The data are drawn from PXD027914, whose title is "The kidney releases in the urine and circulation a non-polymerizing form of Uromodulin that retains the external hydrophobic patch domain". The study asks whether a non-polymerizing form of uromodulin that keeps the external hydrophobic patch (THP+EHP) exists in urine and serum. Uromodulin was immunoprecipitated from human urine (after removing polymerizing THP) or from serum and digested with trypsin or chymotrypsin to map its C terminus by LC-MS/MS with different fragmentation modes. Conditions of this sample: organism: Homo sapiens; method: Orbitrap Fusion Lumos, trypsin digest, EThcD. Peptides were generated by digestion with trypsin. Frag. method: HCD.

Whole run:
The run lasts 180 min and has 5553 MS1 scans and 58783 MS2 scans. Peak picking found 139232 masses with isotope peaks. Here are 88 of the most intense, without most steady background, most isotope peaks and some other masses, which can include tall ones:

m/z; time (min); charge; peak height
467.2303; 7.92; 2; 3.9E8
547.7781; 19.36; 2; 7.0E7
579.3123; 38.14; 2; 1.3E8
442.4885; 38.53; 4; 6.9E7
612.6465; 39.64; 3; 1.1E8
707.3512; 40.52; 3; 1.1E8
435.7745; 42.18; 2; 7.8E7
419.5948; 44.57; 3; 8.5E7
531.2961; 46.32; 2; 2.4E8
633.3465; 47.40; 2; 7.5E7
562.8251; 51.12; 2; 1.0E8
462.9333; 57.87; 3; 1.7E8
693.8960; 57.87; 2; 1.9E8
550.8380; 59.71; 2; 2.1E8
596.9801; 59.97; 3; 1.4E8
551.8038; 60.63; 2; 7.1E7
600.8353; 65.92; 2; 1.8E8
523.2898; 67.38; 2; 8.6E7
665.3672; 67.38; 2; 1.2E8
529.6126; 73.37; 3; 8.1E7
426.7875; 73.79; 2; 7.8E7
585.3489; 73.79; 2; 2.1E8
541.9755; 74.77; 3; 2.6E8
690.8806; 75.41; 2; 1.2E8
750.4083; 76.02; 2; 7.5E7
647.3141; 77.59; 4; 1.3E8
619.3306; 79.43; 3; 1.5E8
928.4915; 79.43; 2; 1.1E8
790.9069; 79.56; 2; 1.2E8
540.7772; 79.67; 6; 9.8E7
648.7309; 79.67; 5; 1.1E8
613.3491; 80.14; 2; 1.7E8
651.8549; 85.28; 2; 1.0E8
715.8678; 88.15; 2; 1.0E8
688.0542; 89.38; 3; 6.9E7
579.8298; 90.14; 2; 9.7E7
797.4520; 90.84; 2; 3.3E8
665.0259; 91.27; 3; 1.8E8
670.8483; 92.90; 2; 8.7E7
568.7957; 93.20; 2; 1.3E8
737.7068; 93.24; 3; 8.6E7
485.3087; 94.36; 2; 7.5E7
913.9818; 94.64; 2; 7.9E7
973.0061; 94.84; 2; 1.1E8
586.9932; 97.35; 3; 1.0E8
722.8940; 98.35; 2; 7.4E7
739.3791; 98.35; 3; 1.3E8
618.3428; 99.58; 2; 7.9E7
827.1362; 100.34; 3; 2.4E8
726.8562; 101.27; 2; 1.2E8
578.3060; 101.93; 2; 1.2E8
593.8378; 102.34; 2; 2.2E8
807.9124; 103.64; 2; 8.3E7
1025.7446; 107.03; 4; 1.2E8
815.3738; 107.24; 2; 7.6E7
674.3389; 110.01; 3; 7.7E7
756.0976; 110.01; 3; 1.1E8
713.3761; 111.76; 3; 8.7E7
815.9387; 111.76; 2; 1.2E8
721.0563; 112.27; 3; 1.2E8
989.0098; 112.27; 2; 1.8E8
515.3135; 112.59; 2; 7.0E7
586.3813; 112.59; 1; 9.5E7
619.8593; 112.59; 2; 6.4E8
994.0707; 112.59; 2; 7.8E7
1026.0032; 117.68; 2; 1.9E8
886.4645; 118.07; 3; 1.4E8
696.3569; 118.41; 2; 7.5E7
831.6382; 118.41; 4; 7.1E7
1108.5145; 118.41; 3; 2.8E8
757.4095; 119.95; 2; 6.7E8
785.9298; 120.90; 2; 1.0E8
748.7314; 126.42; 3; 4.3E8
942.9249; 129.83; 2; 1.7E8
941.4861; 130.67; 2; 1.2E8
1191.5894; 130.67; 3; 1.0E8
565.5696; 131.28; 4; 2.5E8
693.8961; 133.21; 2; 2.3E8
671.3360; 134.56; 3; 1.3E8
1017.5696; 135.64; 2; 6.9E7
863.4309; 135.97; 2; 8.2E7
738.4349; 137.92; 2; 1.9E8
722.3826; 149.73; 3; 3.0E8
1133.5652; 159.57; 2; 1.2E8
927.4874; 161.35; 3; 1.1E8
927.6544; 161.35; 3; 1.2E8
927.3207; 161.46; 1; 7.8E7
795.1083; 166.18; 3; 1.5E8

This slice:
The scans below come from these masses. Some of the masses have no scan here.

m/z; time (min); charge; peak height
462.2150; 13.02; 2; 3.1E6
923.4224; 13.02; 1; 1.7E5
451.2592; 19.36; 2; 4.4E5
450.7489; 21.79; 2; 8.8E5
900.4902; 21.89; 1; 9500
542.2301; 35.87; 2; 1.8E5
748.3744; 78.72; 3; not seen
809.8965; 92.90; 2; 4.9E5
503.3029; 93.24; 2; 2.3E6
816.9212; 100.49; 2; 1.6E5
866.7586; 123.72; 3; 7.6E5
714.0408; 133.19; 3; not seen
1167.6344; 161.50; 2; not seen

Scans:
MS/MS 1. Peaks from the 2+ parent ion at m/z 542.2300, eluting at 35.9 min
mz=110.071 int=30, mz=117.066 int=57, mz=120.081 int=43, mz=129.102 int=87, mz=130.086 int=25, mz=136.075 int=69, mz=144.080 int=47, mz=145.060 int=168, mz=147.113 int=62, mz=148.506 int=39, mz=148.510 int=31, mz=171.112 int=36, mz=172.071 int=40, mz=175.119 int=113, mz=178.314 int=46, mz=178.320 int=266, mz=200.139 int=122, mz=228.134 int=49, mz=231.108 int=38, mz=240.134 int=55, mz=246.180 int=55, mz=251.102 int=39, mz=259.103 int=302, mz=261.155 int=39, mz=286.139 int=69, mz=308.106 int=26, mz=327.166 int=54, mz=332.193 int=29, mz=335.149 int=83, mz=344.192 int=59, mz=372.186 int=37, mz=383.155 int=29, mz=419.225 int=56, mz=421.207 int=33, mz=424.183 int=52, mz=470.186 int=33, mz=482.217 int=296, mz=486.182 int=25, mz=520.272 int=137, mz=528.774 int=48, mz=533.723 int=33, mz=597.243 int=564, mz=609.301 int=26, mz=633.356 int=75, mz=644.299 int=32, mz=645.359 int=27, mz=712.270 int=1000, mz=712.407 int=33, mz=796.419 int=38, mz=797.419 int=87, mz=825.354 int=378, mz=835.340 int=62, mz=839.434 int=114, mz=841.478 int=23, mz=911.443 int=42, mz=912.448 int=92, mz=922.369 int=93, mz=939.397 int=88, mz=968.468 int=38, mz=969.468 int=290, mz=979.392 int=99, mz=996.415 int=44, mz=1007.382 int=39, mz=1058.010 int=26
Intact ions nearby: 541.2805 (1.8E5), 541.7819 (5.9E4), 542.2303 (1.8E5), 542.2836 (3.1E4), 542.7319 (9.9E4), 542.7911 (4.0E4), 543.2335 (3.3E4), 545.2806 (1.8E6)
Best candidate: SGNLDDFC(+57.02)R
Est. probability: 0.75
Other candidates: SGNIDDFC(+57.02)R, 0.25
I/L variants: identical fragment masses.
Labelled peaks for the leading candidate: 117.066: a2; 120.081: F immonium; 145.060: b2; 172.071: int(GN); 175.119: y1; 200.139: int(NL-CO); 228.134: int(NL); 231.108: a3; 259.103: b3; 308.106: int(FC(+57.02)); 335.149: y2; 344.192: a4; 372.186: b4; 470.186: b5-NH3; 482.217: y3; 597.243: y4; 712.270: y5; 825.354: y6; 922.369: y7-NH3; 939.397: y7; 979.392: y8-NH3; 996.415: y8
Another precursor seems to contribute: IGDYITSAGGK, 2+, precursor 541.28. Ions: 147.113: y1; 171.112: b2; 261.155: y3; 286.139: b3; 332.193: y4; 419.225: y5; 520.272: y6; 633.356: y7; 796.419: y8; 911.443: y9; 968.468: y10

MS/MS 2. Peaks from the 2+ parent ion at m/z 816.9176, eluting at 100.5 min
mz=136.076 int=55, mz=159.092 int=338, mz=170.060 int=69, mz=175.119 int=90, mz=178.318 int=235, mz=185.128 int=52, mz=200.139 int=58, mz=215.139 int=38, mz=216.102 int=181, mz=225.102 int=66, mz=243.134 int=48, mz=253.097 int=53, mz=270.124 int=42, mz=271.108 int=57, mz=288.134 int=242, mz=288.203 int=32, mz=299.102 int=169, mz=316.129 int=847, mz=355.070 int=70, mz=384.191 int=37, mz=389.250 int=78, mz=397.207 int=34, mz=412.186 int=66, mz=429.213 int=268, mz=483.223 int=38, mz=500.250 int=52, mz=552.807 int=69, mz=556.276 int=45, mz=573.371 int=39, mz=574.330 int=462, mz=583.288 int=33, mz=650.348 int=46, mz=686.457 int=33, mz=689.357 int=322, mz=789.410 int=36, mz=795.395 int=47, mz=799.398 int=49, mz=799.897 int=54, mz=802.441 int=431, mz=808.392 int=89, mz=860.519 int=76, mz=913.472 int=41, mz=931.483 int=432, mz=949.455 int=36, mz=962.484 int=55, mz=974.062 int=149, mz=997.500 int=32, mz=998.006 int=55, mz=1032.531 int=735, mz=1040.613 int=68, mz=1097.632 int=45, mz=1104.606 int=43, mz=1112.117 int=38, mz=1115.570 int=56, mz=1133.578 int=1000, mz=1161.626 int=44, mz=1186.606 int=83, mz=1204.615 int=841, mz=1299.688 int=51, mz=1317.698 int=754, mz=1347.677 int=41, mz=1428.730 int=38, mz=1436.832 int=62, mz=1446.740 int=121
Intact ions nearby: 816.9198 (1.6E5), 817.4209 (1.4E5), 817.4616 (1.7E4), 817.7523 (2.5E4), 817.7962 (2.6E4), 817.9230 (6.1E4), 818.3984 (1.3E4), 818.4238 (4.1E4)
Best candidate: WELATTELDGQTLR
Est. probability: 0.99
Labelled peaks: 159.092: W immonium; 175.119: y1; 185.128: int(LA); 215.139: int(TL); 243.134: int(EL); 288.134: a2; 288.203: y2; 316.129: b2; 389.250: y3; 429.213: b3; 500.250: b4; 574.330: y5; 583.288: b5-H2O; 650.348: y12-H2O^2; 689.357: y6; 802.441: y7; 913.472: y8-H2O; 931.483: y8; 1032.531: y9; 1115.570: y10-H2O; 1133.578: y10; 1186.606: y11-H2O; 1204.615: y11; 1299.688: y12-H2O; 1317.698: y12; 1428.730: y13-H2O; 1446.740: y13

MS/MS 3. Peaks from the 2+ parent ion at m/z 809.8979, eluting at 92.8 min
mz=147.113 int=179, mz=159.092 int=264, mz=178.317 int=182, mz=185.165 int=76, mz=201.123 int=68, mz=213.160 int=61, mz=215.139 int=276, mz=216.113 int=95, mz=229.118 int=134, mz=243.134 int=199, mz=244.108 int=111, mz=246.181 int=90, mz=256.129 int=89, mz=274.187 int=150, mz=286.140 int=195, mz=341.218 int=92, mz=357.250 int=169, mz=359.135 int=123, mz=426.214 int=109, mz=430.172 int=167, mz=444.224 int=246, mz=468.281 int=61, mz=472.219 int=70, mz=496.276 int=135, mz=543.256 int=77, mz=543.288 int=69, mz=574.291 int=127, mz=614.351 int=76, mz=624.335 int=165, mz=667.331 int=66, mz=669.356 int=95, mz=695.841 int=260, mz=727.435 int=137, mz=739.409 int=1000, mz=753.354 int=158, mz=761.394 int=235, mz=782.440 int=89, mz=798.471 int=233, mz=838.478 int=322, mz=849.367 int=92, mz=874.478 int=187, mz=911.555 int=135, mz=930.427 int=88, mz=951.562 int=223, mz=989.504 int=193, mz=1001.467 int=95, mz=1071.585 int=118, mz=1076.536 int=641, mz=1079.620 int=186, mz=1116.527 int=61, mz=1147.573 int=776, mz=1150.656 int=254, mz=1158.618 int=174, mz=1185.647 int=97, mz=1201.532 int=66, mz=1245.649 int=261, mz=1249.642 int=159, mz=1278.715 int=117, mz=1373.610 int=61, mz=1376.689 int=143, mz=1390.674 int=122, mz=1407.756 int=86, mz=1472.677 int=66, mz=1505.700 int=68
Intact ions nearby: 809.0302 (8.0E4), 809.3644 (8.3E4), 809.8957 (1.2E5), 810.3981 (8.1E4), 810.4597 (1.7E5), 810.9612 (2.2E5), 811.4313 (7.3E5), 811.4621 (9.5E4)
Best candidate: IDGWASDLHQSYVK
Est. probability: 0.99
Labelled peaks: 147.113: y1; 159.092: W immonium; 201.123: a2; 229.118: b2; 246.181: y2; 286.140: b3; 359.135: int(DGW); 430.172: int(DGWA); 444.224: a4; 472.219: b4; 496.276: y4; 543.256: b5; 574.291: y10^2; 624.335: y5; 667.331: y11^2; 695.841: y12^2; 753.354: y13^2; 761.394: y6; 874.478: y7; 989.504: y8; 1076.536: y9; 1147.573: y10; 1373.610: b12; 1390.674: y12; 1472.677: b13; 1505.700: y13

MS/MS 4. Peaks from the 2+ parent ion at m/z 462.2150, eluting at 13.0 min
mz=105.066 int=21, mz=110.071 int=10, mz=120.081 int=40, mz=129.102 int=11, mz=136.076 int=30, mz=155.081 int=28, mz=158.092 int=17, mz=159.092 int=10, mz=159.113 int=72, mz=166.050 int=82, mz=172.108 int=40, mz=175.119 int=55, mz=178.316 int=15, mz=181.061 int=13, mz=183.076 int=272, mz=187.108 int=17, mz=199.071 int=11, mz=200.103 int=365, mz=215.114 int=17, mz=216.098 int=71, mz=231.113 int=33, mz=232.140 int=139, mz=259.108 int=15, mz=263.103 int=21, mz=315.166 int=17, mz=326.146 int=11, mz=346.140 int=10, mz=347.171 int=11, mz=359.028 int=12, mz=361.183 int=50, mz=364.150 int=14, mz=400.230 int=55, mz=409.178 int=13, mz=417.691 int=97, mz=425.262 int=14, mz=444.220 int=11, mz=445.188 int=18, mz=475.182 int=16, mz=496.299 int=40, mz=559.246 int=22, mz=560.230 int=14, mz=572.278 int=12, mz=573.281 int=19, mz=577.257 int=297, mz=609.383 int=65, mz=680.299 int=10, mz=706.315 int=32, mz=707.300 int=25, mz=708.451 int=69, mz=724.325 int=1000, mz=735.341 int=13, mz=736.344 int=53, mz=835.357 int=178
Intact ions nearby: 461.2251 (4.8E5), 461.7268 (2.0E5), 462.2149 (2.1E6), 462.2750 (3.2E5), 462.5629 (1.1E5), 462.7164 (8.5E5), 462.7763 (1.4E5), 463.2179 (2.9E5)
Best candidate: AQFDTEGR
Est. probability: 0.99
Labelled peaks: 120.081: F immonium; 158.092: y1-NH3; 172.108: a2; 175.119: y1; 183.076: b2-NH3; 200.103: b2; 215.114: y2-NH3; 232.140: y2; 263.103: int(FD); 346.140: int(FDT-H2O); 347.171: b3; 361.183: y3; 364.150: int(FDT); 417.691: y7-H2O^2; 444.220: y4-H2O; 559.246: y5-H2O; 560.230: y5-NH3; 577.257: y5; 706.315: y6-H2O; 707.300: y6-NH3; 724.325: y6; 835.357: y7-NH3

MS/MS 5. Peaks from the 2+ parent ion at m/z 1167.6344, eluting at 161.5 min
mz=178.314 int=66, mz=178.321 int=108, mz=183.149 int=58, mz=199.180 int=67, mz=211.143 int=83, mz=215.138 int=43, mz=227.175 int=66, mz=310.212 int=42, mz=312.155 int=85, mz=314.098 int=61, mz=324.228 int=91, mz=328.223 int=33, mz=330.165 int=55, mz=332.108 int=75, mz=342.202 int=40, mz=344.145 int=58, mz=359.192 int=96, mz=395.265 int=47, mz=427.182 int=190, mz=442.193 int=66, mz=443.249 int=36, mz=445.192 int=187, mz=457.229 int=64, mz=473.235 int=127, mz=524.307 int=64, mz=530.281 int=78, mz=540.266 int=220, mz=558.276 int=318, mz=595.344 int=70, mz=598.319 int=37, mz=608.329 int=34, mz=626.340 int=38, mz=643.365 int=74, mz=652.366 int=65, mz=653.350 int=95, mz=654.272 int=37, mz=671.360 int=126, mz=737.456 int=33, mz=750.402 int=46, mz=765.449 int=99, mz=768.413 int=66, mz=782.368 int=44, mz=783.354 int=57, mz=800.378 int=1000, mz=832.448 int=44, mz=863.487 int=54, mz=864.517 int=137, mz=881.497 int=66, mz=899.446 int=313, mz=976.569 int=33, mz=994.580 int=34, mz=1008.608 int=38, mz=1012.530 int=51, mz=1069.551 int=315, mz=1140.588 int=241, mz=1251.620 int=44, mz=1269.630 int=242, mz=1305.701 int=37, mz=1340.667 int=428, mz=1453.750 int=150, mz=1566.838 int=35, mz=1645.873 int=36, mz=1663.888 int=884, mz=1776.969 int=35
Best candidate: ILDDTLPLLAEAGIVPTENPDK
Est. probability: 0.90
Labelled peaks: 183.149: int(LP-CO); 199.180: a2; 211.143: int(LP); 215.138: int(TL); 227.175: b2; 310.212: int(IVP); 312.155: int(DTL-H2O); 314.098: int(DDT-H2O); 324.228: int(LPL); 330.165: int(DTL); 332.108: int(DDT); 342.202: b3; 344.145: int(LDD); 359.192: y3; 395.265: int(PLLA); 442.193: int(PTEN); 445.192: int(LDDT); 457.229: b4; 473.235: y4; 524.307: int(PLLAE); 530.281: a5; 540.266: b5-H2O; 558.276: b5; 595.344: int(PLLAEA); 643.365: a6; 653.350: b6-H2O; 654.272: int(PTENPD); 671.360: b6; 750.402: b7-H2O; 768.413: b7; 782.368: y7-H2O; 783.354: y7-NH3; 800.378: y7; 832.448: y16^2; 863.487: b8-H2O; 881.497: b8; 899.446: y8; 976.569: b9-H2O; 994.580: b9; 1012.530: y9; 1069.551: y10; 1140.588: y11; 1251.620: y12-H2O; 1269.630: y12; 1340.667: y13; 1453.750: y14; 1566.838: y15; 1645.873: y16-H2O; 1663.888: y16; 1776.969: y17

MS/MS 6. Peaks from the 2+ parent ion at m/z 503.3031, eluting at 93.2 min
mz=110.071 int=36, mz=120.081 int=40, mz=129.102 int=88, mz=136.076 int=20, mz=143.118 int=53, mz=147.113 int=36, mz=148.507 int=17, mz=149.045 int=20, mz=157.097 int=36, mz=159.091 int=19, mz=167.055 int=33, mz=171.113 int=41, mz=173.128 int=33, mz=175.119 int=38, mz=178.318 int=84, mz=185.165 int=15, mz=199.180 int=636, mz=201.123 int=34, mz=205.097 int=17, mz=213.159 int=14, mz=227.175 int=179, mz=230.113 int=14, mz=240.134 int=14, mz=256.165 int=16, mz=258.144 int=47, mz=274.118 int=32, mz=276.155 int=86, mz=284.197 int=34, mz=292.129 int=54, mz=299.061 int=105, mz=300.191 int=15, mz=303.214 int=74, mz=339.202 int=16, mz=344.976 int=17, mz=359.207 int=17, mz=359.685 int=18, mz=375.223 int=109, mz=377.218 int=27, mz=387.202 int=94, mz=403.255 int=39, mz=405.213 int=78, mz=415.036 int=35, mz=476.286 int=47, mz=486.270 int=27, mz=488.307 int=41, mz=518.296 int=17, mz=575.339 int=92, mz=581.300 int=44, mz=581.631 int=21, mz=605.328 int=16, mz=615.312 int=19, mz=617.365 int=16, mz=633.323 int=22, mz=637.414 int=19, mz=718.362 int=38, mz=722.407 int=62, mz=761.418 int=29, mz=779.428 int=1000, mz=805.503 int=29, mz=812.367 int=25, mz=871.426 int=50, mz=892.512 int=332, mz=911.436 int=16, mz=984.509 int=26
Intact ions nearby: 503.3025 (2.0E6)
Best candidate: ILGFSLVEK
Est. probability: 0.99
Labelled peaks: 120.081: F immonium; 129.102: y1-H2O; 143.118: int(LG-CO); 147.113: y1; 171.113: int(LG); 173.128: int(SL-CO); 185.165: int(LV-CO); 199.180: a2; 201.123: int(SL); 205.097: int(GF); 213.159: int(LV); 227.175: b2; 258.144: y2-H2O; 274.118: int(GFS-H2O); 276.155: y2; 284.197: b3; 292.129: int(GFS); 300.191: int(SLV); 375.223: y3; 405.213: int(LGFS); 488.307: y4; 518.296: b5; 575.339: y5; 722.407: y6; 761.418: y7-H2O; 779.428: y7; 892.512: y8

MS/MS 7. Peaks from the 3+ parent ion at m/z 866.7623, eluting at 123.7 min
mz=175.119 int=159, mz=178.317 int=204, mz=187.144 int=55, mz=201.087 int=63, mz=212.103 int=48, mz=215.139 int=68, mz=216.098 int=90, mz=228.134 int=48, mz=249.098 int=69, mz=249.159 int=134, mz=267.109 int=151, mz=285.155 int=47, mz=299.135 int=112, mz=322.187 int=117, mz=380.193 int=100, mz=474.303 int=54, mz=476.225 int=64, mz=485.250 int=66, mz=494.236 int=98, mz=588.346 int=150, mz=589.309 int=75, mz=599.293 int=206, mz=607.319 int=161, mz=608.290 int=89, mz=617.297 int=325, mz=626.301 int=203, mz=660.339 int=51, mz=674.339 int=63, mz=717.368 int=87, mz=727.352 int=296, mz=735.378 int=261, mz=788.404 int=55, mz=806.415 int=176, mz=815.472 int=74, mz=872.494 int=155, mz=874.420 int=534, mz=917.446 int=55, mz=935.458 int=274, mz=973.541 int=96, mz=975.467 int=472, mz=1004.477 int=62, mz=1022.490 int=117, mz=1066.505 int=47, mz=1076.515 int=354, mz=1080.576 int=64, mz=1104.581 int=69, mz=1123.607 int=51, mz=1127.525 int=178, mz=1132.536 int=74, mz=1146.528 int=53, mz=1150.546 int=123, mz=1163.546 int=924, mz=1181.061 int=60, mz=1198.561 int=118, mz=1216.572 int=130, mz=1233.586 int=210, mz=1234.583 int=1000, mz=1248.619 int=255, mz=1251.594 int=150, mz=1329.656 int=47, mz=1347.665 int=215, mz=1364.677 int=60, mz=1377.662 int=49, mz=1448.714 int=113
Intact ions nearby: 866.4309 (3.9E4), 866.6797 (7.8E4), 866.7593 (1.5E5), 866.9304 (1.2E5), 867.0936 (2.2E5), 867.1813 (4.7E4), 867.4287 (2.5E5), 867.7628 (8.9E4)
Best candidate: EHLNIQAESQTLASTTFQNYFR
Est. probability: 0.99
Labelled peaks: 175.119: y1; 187.144: int(TL-CO); 201.087: int(AE); 215.139: int(TL); 216.098: int(SQ); 228.134: int(LN); 249.098: b2-H2O; 267.109: b2; 322.187: y2; 380.193: b3; 476.225: b4-H2O; 485.250: y3; 494.236: b4; 589.309: b5-H2O; 599.293: y4; 607.319: b5; 617.297: b11-H2O^2; 626.301: b11^2; 674.339: y11^2; 717.368: b6-H2O; 727.352: y5; 735.378: b6; 788.404: b7-H2O; 806.415: b7; 874.420: y6; 917.446: b8-H2O; 935.458: b8; 975.467: y7; 1004.477: b9-H2O; 1022.490: b9; 1076.515: y8; 1132.536: b10-H2O; 1146.528: y9-NH3; 1150.546: b10; 1163.546: y9; 1216.572: y10-H2O; 1233.586: b11-H2O; 1234.583: y10; 1251.594: b11; 1329.656: y11-H2O; 1347.665: y11; 1364.677: b12; 1448.714: y12

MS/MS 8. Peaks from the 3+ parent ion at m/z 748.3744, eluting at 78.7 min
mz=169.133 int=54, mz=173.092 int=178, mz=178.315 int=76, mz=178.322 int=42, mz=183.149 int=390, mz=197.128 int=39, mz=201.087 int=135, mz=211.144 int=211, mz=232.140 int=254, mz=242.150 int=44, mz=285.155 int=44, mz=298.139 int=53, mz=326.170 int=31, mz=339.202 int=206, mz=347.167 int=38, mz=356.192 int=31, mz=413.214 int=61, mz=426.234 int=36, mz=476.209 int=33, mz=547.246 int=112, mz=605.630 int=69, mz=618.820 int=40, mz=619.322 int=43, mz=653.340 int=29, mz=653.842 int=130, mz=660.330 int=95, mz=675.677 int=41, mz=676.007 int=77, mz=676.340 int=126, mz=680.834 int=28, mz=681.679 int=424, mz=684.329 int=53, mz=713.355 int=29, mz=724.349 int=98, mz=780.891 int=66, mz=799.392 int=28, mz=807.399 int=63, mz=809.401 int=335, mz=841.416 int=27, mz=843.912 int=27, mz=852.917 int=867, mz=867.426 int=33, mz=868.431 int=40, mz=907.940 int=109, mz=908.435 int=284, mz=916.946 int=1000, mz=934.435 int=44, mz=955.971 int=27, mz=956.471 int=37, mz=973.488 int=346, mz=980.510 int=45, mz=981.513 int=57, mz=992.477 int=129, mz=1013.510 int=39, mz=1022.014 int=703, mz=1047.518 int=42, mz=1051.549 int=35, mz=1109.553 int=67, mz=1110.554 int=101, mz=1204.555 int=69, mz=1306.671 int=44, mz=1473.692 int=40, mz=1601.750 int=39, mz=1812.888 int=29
Best candidate: AEPLQSGLSRPDNAFLAEDGR
Est. probability: 0.99
Labelled peaks: 173.092: a2; 183.149: int(PL-CO); 201.087: b2; 211.144: int(PL); 232.140: y2; 242.150: int(LQ); 298.139: b3; 339.202: int(PLQ); 347.167: y3; 426.234: int(PLQS); 476.209: y4; 547.246: y5; 660.330: y6; 680.834: y12^2; 681.679: y19^3; 724.349: y13^2; 780.891: y14^2; 807.399: y7; 809.401: y15^2; 843.912: y16-H2O^2; 852.917: y16^2; 907.940: y17-H2O^2; 908.435: y17-NH3^2; 916.946: y17^2; 973.488: y18^2; 992.477: y9; 1013.510: y19-NH3^2; 1022.014: y19^2; 1204.555: y11

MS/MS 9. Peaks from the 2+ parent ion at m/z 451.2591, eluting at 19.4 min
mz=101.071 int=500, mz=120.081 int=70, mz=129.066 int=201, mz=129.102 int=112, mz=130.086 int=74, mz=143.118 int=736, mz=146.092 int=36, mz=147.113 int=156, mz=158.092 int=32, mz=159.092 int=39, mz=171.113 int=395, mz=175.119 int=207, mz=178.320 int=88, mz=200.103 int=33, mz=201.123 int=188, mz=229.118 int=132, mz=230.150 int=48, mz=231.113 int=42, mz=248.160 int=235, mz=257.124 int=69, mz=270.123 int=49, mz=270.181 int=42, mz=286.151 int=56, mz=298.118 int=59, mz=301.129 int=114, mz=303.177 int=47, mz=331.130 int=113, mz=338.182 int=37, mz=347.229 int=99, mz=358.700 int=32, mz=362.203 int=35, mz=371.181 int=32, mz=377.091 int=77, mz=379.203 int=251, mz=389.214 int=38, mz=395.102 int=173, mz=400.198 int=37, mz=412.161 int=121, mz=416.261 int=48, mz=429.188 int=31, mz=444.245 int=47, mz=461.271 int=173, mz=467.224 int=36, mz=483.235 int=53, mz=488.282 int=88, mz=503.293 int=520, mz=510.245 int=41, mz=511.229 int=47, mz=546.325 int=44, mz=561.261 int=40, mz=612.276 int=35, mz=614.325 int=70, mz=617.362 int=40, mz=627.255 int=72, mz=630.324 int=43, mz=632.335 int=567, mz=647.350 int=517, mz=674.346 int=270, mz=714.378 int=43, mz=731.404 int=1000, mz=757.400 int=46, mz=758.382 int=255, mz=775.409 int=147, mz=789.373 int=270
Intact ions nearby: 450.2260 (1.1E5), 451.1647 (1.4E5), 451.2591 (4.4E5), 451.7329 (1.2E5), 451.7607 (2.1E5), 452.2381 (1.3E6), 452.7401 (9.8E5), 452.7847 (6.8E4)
Best candidate: GLNAAINTK
Est. probability: 0.90
Other candidates: VAVESIQR, 0.05
More than one peptide fits the precursor and some of the fragments.
Labelled peaks for the leading candidate: 129.102: y1-H2O; 130.086: y1-NH3; 143.118: a2; 147.113: y1; 171.113: b2; 230.150: y2-H2O; 248.160: y2; 338.182: b4-H2O; 362.203: y3; 546.325: y5; 617.362: y6; 714.378: y7-NH3; 731.404: y7
Another precursor seems to contribute: GAQWNVTK, 2+, precursor 452.24. Ions: 129.066: b2; 257.124: b3; 347.229: y3; 461.271: y4; 647.350: y5; 775.409: y6

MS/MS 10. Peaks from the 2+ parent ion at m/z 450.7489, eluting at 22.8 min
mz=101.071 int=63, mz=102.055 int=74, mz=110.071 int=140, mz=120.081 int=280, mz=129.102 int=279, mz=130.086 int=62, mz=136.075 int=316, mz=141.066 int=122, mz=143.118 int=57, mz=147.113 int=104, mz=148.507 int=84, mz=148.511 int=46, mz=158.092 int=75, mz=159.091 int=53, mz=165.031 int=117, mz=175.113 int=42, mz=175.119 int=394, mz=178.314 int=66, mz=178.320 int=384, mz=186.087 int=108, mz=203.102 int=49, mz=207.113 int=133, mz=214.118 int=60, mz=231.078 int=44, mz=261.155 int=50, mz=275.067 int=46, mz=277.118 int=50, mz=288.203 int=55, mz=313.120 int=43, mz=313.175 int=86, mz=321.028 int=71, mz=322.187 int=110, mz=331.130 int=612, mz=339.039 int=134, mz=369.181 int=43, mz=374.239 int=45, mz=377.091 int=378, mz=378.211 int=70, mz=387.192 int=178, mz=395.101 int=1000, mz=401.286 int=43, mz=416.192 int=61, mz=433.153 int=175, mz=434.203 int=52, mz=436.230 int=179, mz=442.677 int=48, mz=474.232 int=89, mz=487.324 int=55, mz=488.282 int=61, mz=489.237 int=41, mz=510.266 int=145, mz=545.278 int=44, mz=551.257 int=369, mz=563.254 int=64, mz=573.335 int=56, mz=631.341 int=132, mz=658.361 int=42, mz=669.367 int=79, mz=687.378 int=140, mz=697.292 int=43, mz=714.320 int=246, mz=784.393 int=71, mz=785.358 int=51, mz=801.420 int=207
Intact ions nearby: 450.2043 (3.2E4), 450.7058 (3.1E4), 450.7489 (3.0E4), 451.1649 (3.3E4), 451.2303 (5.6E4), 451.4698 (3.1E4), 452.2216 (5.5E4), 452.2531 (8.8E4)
Best candidate: VNNGDLLR
Est. probability: 0.85
Labelled peaks: 158.092: y1-NH3; 175.119: y1; 214.118: b2; 288.203: y2; 401.286: y3; 573.335: y5; 669.367: y6-H2O; 687.378: y6; 784.393: y7-NH3; 801.420: y7

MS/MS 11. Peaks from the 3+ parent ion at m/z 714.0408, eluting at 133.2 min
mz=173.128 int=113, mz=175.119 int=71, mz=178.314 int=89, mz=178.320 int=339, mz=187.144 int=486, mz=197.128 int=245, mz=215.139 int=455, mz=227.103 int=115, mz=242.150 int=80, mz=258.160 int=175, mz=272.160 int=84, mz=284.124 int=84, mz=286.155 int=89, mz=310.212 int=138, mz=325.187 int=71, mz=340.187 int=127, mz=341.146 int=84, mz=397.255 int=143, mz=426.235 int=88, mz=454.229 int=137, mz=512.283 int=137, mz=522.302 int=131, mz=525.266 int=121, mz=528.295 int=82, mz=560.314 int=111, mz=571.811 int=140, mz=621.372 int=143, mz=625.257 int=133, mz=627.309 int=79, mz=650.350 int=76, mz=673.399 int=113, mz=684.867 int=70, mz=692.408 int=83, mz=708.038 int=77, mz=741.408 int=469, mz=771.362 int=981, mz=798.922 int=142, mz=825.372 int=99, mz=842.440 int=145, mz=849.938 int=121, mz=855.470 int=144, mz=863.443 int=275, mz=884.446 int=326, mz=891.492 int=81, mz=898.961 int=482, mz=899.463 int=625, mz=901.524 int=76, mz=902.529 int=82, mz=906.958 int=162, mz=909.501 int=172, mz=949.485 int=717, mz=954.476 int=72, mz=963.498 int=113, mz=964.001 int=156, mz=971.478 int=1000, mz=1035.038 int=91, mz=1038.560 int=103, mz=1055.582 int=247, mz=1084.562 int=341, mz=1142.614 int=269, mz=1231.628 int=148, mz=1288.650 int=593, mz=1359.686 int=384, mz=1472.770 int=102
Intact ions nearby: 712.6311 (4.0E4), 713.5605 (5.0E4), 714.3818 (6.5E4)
Best candidate: ITLGGPELAGFISLGSDDHIK
Est. probability: 0.90
Labelled peaks: 187.144: a2; 197.128: b2-H2O; 215.139: b2; 227.103: int(PE); 242.150: int(LAG); 272.160: int(TLG); 284.124: int(GPE); 310.212: b3-H2O; 325.187: int(LGGP); 340.187: int(PEL); 341.146: int(GGPE); 397.255: y3; 512.283: y4; 627.309: y5; 650.350: b7-H2O; 708.038: precursor-H2O^3; 771.362: y7; 849.938: y16^2; 884.446: y8; 891.492: b10-H2O; 906.958: y18^2; 909.501: b10; 963.498: y19^2; 964.001: y19^2 13C; 971.478: y9; 1038.560: b11-H2O; 1084.562: y10; 1231.628: y11; 1288.650: y12; 1359.686: y13; 1472.770: y14

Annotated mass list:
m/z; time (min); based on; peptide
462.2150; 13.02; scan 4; AQFDTEGR
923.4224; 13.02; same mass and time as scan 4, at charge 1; AQFDTEGR
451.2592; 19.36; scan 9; GLNAAINTK
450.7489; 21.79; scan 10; VNNGDLLR
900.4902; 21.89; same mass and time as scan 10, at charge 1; VNNGDLLR
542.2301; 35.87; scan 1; SGNLDDFC(+57.02)R (I or L uncertain)
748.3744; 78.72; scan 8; AEPLQSGLSRPDNAFLAEDGR
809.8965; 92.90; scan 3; IDGWASDLHQSYVK
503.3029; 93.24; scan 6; ILGFSLVEK
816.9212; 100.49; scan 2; WELATTELDGQTLR
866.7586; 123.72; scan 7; EHLNIQAESQTLASTTFQNYFR
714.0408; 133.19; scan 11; ITLGGPELAGFISLGSDDHIK
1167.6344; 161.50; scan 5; ILDDTLPLLAEAGIVPTENPDK